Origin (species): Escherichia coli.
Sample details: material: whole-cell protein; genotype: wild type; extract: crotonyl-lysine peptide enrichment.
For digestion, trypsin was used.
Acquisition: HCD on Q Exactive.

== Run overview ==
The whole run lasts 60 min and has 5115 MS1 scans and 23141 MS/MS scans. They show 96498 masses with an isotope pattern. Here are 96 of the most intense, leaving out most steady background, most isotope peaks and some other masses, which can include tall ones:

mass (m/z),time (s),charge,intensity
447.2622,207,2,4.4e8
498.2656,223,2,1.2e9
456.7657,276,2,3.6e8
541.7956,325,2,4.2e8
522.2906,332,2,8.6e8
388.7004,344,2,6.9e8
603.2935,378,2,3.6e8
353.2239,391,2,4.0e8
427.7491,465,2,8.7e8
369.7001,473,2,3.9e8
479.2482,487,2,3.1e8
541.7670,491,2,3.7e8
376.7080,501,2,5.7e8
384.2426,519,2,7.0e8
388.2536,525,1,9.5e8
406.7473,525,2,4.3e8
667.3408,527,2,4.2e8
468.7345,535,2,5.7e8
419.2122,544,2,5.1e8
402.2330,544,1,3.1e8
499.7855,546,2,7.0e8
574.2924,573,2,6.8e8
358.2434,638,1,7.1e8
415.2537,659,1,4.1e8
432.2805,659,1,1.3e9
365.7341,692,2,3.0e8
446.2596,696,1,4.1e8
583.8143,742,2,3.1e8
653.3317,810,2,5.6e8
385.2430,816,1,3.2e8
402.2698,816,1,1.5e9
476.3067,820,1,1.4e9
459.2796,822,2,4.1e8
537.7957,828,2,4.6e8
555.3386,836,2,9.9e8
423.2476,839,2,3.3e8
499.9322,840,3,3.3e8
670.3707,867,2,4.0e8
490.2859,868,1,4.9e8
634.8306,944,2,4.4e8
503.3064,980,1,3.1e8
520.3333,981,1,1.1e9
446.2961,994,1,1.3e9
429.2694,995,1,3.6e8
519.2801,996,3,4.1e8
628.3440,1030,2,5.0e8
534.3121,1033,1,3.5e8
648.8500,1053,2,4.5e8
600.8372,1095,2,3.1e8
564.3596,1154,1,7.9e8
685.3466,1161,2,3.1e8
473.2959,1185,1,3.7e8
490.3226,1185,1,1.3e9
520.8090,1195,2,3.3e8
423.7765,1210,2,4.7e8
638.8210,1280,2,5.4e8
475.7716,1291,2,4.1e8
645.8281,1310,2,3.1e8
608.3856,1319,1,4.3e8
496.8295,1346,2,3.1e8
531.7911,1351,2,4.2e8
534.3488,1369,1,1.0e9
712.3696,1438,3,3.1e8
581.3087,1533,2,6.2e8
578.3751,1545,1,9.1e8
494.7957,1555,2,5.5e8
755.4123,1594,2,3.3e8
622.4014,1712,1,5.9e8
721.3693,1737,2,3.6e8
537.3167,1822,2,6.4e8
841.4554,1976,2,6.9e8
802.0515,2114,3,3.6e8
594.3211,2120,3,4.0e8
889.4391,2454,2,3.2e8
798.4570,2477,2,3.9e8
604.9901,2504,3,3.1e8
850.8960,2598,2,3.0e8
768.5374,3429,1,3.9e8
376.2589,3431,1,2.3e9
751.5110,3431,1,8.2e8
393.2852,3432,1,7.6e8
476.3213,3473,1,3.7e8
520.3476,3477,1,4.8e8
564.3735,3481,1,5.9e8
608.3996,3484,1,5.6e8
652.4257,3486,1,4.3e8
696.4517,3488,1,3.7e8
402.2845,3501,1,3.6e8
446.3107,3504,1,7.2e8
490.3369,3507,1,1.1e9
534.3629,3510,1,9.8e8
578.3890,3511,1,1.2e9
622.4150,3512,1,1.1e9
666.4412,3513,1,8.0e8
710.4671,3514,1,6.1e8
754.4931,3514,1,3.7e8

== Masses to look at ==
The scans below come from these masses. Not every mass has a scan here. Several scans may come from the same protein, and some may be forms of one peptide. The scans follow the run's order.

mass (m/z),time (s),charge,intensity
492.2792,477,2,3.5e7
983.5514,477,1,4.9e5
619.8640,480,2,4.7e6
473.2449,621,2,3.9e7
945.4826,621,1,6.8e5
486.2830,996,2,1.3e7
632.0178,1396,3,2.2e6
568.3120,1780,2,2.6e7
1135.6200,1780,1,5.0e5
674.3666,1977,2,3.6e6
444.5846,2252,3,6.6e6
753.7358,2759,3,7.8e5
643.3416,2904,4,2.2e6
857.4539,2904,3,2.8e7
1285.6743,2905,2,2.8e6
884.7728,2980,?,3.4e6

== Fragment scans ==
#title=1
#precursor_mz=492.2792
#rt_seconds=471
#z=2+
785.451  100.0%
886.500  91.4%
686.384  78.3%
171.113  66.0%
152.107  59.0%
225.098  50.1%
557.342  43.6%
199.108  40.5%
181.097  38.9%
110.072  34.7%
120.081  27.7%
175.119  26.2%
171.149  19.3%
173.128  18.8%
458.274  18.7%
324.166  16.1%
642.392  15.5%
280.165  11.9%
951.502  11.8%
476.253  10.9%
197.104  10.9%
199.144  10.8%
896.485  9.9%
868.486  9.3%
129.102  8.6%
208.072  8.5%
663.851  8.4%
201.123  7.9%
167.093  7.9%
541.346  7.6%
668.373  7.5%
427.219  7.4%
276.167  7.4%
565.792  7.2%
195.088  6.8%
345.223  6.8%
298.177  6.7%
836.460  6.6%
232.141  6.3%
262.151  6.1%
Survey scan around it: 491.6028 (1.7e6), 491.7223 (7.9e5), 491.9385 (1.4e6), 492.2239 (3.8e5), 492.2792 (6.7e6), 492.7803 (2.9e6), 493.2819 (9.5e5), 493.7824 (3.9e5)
Proposed peptides: {"PTVEVK[Crotonyl]SR": "fairly confident, 90%"}
Protein: Small ribosomal subunit protein uS7 (rpsG, P02359)
Fragment assignments:
- a2, 171.113
- internal-TV-CO, 173.128
- y1, 175.119
- b2-H2O, 181.097
- b2, 199.108
- internal-TV, 201.123
- y2, 262.151
- b3-H2O, 280.165
- b3, 298.177
- b4, 427.219
- y3, 458.274
- y4, 557.342
- y5-H2O, 668.373
- y5, 686.384
- y6, 785.451
- y7-H2O, 868.486
- y7, 886.500

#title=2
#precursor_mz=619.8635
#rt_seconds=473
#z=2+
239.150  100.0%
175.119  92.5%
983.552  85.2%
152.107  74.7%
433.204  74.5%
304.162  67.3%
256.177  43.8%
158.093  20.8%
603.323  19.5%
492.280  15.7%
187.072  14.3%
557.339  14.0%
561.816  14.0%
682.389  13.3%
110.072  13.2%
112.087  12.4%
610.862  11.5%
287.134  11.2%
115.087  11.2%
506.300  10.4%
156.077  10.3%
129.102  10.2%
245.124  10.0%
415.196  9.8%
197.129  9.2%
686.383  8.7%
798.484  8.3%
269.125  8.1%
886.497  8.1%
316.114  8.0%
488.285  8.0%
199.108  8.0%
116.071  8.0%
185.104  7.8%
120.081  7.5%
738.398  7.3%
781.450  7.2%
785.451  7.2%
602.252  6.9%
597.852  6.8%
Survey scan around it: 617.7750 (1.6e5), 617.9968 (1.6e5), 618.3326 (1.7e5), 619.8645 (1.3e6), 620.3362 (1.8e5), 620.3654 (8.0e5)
Against scan 1, the neutral mass is about 255.17 Da heavier. Shared peaks include that scan's y1, y4, y5, y6 and y7. Shifted by that mass: scan 1's b4 to 682.389 (b6 here).
Proposed peptides: {"VRPTVEVK[Crotonyl]SR": "fairly confident, 90%"}
Protein: Small ribosomal subunit protein uS7 (rpsG, P02359)
Fragment assignments:
- imm R-NH3, 112.087
- y1-NH3, 158.093
- y1, 175.119
- internal-PT, 199.108
- b2-NH3, 239.150
- y2-NH3, 245.124
- b2, 256.177
- y8²⁺, 492.280
- y4, 557.339
- y9-NH3²⁺, 561.816
- prec-H2O²⁺, 610.862
- b6, 682.389
- y5, 686.383
- b7, 781.450
- y6, 785.451
- y7, 886.497
- y8, 983.552

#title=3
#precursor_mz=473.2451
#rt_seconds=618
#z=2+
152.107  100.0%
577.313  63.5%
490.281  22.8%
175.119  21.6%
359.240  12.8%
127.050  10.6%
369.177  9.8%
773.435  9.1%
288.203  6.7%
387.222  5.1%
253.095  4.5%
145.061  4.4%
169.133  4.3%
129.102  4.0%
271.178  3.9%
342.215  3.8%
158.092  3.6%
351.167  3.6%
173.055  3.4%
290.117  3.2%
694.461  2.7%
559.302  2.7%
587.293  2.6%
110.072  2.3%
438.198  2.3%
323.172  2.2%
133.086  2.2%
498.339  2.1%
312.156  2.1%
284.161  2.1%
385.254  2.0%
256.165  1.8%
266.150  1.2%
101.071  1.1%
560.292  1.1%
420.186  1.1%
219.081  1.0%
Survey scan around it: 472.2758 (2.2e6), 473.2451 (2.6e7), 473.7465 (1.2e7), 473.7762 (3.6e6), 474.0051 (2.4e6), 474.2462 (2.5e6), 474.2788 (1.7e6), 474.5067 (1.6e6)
Proposed peptides: {"GDK[Crotonyl]SMALR": "confident, 99%"}
Protein: Small ribosomal subunit protein uS7 (rpsG, P02359)
Fragment assignments:
- a2, 145.061
- y1-NH3, 158.092
- b2, 173.055
- y1, 175.119
- internal-SM, 219.081
- internal-K[Crotonyl]S-CO, 256.165
- internal-K[Crotonyl]S-H2O, 266.150
- y2-NH3, 271.178
- internal-K[Crotonyl]S, 284.161
- y2, 288.203
- internal-SMA, 290.117
- internal-DK[Crotonyl], 312.156
- y3-NH3, 342.215
- b3-H2O, 351.167
- y3, 359.240
- b3, 369.177
- y6²⁺, 387.222
- b4-H2O, 438.198
- y4, 490.281
- y5-H2O, 559.302
- y5-NH3, 560.292
- y5, 577.313
- y6, 773.435

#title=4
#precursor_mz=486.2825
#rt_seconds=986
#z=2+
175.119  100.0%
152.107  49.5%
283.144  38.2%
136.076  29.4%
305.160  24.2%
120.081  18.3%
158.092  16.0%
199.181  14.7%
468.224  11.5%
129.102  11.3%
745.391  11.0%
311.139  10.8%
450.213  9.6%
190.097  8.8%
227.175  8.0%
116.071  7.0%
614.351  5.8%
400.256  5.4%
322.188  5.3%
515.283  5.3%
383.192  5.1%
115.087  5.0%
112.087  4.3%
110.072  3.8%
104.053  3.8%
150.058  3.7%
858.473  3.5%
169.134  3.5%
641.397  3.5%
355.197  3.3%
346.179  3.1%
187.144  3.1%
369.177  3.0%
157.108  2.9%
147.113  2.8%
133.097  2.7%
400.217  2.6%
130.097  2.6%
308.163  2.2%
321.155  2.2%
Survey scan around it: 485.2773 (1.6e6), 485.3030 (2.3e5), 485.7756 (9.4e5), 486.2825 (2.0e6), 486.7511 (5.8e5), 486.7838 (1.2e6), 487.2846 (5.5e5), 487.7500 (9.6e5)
Proposed peptides: {"ILMVDGK[Crotonyl]K": "tentative, 40%"}
Protein: Small ribosomal subunit protein uS7 (rpsG, P02359), if the peptide is right
Fragment assignments:
- imm M, 104.053
- y1-H2O, 129.102
- y1, 147.113
- a2, 199.181
- b2, 227.175
- y3, 400.256
- y4, 515.283
- y5, 614.351
- y6, 745.391
- y7, 858.473

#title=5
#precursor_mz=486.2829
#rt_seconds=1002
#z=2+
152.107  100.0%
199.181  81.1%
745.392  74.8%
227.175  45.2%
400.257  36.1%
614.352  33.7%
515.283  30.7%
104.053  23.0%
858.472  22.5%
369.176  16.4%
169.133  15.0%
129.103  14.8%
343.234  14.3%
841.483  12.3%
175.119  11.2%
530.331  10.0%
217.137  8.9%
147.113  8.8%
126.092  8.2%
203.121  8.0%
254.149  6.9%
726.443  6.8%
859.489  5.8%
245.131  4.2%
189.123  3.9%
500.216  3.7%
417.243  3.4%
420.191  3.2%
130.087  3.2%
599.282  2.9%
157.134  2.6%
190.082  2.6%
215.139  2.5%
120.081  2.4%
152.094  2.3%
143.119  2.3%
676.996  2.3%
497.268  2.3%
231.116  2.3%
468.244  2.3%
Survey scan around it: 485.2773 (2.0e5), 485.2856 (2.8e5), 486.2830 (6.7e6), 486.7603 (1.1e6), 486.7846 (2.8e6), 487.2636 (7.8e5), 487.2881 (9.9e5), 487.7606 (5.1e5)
Proposed peptides: {"ILMVDGK[Crotonyl]K": "fairly confident, 90%"}
Protein: Small ribosomal subunit protein uS7 (rpsG, P02359)
Fragment assignments:
- imm M, 104.053
- y1-H2O, 129.103
- y1-NH3, 130.087
- y1, 147.113
- a2, 199.181
- internal-MV-CO, 203.121
- internal-LM-CO, 217.137
- b2, 227.175
- internal-MV, 231.116
- internal-LM, 245.131
- internal-GK[Crotonyl], 254.149
- y2, 343.234
- internal-DGK[Crotonyl], 369.176
- y3, 400.257
- internal-VDGK[Crotonyl], 468.244
- y4-H2O, 497.268
- y4, 515.283
- y5, 614.352
- y6, 745.392
- y7, 858.472

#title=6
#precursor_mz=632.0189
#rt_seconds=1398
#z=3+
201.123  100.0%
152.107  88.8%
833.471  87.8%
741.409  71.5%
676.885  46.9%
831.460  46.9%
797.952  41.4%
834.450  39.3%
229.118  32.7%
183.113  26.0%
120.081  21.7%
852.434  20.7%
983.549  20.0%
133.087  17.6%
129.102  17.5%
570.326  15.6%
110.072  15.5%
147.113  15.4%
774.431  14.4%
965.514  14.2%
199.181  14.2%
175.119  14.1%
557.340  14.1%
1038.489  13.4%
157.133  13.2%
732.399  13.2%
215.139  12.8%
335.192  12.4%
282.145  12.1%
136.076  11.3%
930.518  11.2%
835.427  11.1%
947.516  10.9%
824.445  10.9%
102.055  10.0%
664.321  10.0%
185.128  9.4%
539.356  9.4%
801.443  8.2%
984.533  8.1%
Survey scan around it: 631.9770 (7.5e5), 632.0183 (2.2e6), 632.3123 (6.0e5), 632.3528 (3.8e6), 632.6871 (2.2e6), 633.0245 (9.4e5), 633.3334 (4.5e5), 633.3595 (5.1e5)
Relative to scan 2, the neutral mass is about 655.32 Da heavier. Shared peaks include scan 2's y1, y4 and y8.
Proposed peptides: {"EVALENVRPTVEVK[Crotonyl]SR": "fairly confident, 90%"}
Protein: Small ribosomal subunit protein uS7 (rpsG, P02359)
Fragment assignments:
- a1, 102.055
- internal-AL-CO, 157.133
- y1, 175.119
- internal-AL, 185.128
- a2, 201.123
- b2, 229.118
- b3-H2O, 282.145
- y4, 557.340
- y9²⁺, 570.326
- y11²⁺, 676.885
- y12-H2O²⁺, 732.399
- y12²⁺, 741.409
- y13²⁺, 797.952
- y14²⁺, 833.471
- y8, 983.549

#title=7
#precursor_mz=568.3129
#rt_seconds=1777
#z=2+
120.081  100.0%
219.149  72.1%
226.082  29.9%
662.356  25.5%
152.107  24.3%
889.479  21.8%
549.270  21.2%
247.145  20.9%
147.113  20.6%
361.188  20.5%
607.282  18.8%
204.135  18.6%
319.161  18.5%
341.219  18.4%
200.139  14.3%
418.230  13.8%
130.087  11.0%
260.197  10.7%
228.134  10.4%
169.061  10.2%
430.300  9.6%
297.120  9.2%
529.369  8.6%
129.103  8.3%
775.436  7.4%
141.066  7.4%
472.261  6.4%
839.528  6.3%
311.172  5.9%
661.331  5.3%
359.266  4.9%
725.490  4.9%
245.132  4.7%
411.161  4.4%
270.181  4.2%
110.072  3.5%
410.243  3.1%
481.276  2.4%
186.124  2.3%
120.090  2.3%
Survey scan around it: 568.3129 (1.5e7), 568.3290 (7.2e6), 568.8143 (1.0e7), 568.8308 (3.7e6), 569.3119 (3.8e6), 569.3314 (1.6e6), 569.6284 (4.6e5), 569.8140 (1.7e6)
Proposed peptides: {"FVNILMVDGK": "confident, 99%"}
Protein: Small ribosomal subunit protein uS7 (rpsG, P02359)
Fragment assignments:
- imm F, 120.081
- y1-H2O, 129.103
- y1-NH3, 130.087
- y1, 147.113
- y2-H2O, 186.124
- internal-NI-CO, 200.139
- y2, 204.135
- a2, 219.149
- internal-NI, 228.134
- internal-LM, 245.132
- b2, 247.145
- y3, 319.161
- internal-NIL, 341.219
- b3, 361.188
- y4, 418.230
- internal-NILM, 472.261
- y5, 549.270
- y6, 662.356
- y7, 775.436
- y8, 889.479

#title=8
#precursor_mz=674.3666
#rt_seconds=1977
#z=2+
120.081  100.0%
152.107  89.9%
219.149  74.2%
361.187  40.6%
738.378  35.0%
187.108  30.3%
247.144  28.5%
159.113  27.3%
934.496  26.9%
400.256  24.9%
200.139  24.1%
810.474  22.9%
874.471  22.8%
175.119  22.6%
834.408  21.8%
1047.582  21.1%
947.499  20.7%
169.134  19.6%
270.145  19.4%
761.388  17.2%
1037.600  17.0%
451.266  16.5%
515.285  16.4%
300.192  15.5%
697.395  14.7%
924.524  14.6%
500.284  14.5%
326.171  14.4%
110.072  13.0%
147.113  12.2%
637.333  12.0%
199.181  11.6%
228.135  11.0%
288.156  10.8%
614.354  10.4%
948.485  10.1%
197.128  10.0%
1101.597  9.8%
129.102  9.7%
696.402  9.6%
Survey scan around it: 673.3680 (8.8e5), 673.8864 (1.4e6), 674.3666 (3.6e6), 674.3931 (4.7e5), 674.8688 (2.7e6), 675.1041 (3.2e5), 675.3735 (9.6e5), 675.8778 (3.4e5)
Relative to scan 5, the neutral mass is about 376.17 Da heavier. Recurring here: that scan's y1, y3, y4 and y5.
Proposed peptides: {"FVNILM[Oxidation]VDGK[Crotonyl]K": "fairly confident, 90%"}
Protein: Small ribosomal subunit protein uS7 (rpsG, P02359)
Fragment assignments:
- imm F, 120.081
- y1-H2O, 129.102
- y1, 147.113
- a2, 219.149
- b2, 247.144
- b3, 361.187
- y3, 400.256
- y4, 515.285
- y5, 614.354
- y6, 761.388
- y7-CH4SO, 810.474
- y7, 874.471
- b8, 948.485
- y9-CH4SO, 1037.600
- y9, 1101.597

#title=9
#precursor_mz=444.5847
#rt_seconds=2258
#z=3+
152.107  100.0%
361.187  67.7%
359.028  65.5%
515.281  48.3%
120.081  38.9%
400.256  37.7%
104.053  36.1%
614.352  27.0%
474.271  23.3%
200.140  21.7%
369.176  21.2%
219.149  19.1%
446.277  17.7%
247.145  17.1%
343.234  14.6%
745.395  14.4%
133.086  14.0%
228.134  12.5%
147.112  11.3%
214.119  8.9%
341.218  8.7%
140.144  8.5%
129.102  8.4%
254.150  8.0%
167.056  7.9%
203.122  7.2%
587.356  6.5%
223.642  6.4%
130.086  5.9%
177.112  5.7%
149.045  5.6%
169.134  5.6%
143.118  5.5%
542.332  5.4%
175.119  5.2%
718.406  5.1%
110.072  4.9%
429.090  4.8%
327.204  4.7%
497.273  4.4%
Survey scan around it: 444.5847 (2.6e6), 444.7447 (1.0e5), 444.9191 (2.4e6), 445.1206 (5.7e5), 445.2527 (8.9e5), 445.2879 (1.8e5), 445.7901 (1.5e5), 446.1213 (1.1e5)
Against scan 8, this peptide measures about 15.99 Da lighter. Shared peaks include that scan's b2, b3, y1, y3, y4 and y5. Shifted by that mass: scan 8's y6 to 745.395.
Proposed peptides: {"FVNILMVDGK[Crotonyl]K": "confident, 99%"}
Protein: Small ribosomal subunit protein uS7 (rpsG, P02359)
Fragment assignments:
- imm M, 104.053
- imm F, 120.081
- y1-H2O, 129.102
- y1-NH3, 130.086
- y1, 147.112
- internal-NI-CO, 200.140
- internal-VN, 214.119
- a2, 219.149
- internal-NI, 228.134
- b2, 247.145
- internal-GK[Crotonyl], 254.150
- internal-VNI, 327.204
- internal-NIL, 341.218
- y2, 343.234
- b3, 361.187
- internal-DGK[Crotonyl], 369.176
- y3, 400.256
- a4, 446.277
- b4, 474.271
- y4-H2O, 497.273
- y4, 515.281
- b5, 587.356
- y5, 614.352
- y6, 745.395

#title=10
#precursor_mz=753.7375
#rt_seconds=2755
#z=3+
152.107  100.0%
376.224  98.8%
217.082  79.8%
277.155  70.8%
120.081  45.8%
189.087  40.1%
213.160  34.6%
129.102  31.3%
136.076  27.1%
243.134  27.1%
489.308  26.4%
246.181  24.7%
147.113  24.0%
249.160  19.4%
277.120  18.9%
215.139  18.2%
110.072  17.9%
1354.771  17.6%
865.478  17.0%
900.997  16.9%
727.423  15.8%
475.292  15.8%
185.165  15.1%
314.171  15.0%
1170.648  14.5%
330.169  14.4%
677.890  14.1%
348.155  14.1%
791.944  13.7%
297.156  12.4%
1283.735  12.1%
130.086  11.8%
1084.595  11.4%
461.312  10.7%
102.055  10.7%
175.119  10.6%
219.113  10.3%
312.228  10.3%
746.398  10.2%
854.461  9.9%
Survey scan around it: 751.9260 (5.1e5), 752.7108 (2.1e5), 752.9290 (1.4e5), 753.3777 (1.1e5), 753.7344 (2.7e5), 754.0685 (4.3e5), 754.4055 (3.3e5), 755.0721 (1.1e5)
Proposed peptides: {"SELEAFEVALENVRPTVEVK": "confident, 99%"}
Protein: Small ribosomal subunit protein uS7 (rpsG, P02359)
Fragment assignments:
- imm E, 102.055
- imm F, 120.081
- y1-H2O, 129.102
- y1-NH3, 130.086
- y1, 147.113
- a2, 189.087
- b2, 217.082
- y2, 246.181
- internal-LEA, 314.171
- b3, 330.169
- internal-EAF, 348.155
- y12²⁺, 677.890
- y13²⁺, 727.423
- y14²⁺, 791.944
- y15²⁺, 865.478
- y16²⁺, 900.997
- y10, 1170.648
- y11, 1283.735
- y12, 1354.771

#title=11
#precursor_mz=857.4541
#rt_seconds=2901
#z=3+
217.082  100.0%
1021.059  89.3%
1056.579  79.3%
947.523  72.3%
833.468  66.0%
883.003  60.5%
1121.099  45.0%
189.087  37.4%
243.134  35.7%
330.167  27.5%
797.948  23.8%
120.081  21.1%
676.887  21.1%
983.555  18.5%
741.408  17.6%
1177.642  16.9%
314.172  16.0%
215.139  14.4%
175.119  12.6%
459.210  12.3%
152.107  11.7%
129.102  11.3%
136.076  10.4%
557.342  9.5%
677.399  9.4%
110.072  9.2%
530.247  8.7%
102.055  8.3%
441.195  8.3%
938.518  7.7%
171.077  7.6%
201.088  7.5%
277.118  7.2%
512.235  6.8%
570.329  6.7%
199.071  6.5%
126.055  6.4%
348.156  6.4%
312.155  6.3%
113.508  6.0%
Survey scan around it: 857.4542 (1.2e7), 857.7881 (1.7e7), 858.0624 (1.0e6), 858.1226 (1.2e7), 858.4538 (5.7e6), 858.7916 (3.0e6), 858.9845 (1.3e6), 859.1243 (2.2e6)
Compared with scan 6, the neutral mass is about 676.31 Da heavier. The peaks in common include scan 6's y1, y4, y8, y9²⁺, y11²⁺, y12²⁺, y13²⁺ and y14²⁺.
Proposed peptides: {"SELEAFEVALENVRPTVEVK[Crotonyl]SR": "confident, 99%"}
Protein: Small ribosomal subunit protein uS7 (rpsG, P02359)
Fragment assignments:
- imm E, 102.055
- imm F, 120.081
- y1, 175.119
- a2, 189.087
- b2-H2O, 199.071
- internal-EA, 201.088
- internal-EL-CO, 215.139
- b2, 217.082
- internal-EL, 243.134
- internal-FE, 277.118
- b3-H2O, 312.155
- internal-LEA, 314.172
- b3, 330.167
- internal-EAF, 348.156
- b4-H2O, 441.195
- b4, 459.210
- b5-H2O, 512.235
- b5, 530.247
- y4, 557.342
- y9²⁺, 570.329
- y11²⁺, 676.887
- y12²⁺, 741.408
- y13²⁺, 797.948
- y14²⁺, 833.468
- y15²⁺, 883.003
- y16-H2O²⁺, 938.518
- y16²⁺, 947.523
- y8, 983.555
- y17²⁺, 1021.059
- y18²⁺, 1056.579
- y19²⁺, 1121.099
- y20²⁺, 1177.642

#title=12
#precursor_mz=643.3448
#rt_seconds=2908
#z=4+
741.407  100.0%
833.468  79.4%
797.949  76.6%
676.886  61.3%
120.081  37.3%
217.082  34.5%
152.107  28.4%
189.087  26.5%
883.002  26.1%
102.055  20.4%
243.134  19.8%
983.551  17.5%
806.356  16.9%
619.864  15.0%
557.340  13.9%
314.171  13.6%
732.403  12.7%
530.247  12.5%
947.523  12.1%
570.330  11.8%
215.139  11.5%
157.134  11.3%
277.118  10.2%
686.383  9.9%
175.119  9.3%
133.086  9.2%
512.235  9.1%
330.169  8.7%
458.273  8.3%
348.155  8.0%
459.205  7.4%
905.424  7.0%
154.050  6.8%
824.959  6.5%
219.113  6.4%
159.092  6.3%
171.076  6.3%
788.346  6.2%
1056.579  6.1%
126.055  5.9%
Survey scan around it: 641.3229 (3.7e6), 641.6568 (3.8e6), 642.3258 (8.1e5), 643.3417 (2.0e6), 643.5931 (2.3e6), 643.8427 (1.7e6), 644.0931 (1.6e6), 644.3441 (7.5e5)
The same neutral mass as scan 11, at another charge and at about the same time. Shared peaks include scan 11's y9²⁺, y11²⁺, y12²⁺, y13²⁺, y14²⁺, y15²⁺, y16²⁺ and y18²⁺.
Proposed peptides: {"SELEAFEVALENVRPTVEVK[Crotonyl]SR": "confident, 99%"}
Protein: Small ribosomal subunit protein uS7 (rpsG, P02359)
Fragment assignments:
- imm E, 102.055
- imm F, 120.081
- y1, 175.119
- a2, 189.087
- internal-EL-CO, 215.139
- b2, 217.082
- internal-AF, 219.113
- internal-EL, 243.134
- internal-FE, 277.118
- internal-LEA, 314.171
- b3, 330.169
- internal-EAF, 348.155
- y3, 458.273
- b4, 459.205
- b5-H2O, 512.235
- b5, 530.247
- y4, 557.340
- y9²⁺, 570.330
- y10²⁺, 619.864
- y11²⁺, 676.886
- y5, 686.383
- y12-H2O²⁺, 732.403
- y12²⁺, 741.407
- b7-H2O, 788.346
- y13²⁺, 797.949
- b7, 806.356
- y14-NH3²⁺, 824.959
- y14²⁺, 833.468
- y15²⁺, 883.002
- b8, 905.424
- y16²⁺, 947.523
- y8, 983.551
- y18²⁺, 1056.579

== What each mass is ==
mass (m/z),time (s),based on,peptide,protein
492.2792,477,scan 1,PTVEVK[Crotonyl]SR,rpsG
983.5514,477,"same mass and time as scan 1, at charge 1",PTVEVK[Crotonyl]SR,rpsG
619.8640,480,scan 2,VRPTVEVK[Crotonyl]SR,rpsG
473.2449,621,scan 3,GDK[Crotonyl]SMALR,rpsG
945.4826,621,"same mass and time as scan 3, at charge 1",GDK[Crotonyl]SMALR,rpsG
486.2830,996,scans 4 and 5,ILMVDGK[Crotonyl]K,rpsG
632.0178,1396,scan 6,EVALENVRPTVEVK[Crotonyl]SR,rpsG
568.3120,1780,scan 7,FVNILMVDGK,rpsG
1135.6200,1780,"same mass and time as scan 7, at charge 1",FVNILMVDGK,rpsG
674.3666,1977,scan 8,FVNILM[Oxidation]VDGK[Crotonyl]K,rpsG
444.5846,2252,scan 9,FVNILMVDGK[Crotonyl]K,rpsG
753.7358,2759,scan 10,SELEAFEVALENVRPTVEVK,rpsG
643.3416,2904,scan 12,SELEAFEVALENVRPTVEVK[Crotonyl]SR,rpsG
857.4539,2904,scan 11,SELEAFEVALENVRPTVEVK[Crotonyl]SR,rpsG
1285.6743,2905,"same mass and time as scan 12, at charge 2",SELEAFEVALENVRPTVEVK[Crotonyl]SR,rpsG
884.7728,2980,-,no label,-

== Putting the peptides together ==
- Scans 1, 2, 3, 5, 6, 7, 8, 9, 10, 11 and 12: 9 peptides of Small ribosomal subunit protein uS7 (rpsG, P02359). These scans cover residues 26-36, 57-78 and 112-119 of its 179 residues. Scan 4 may belong here too.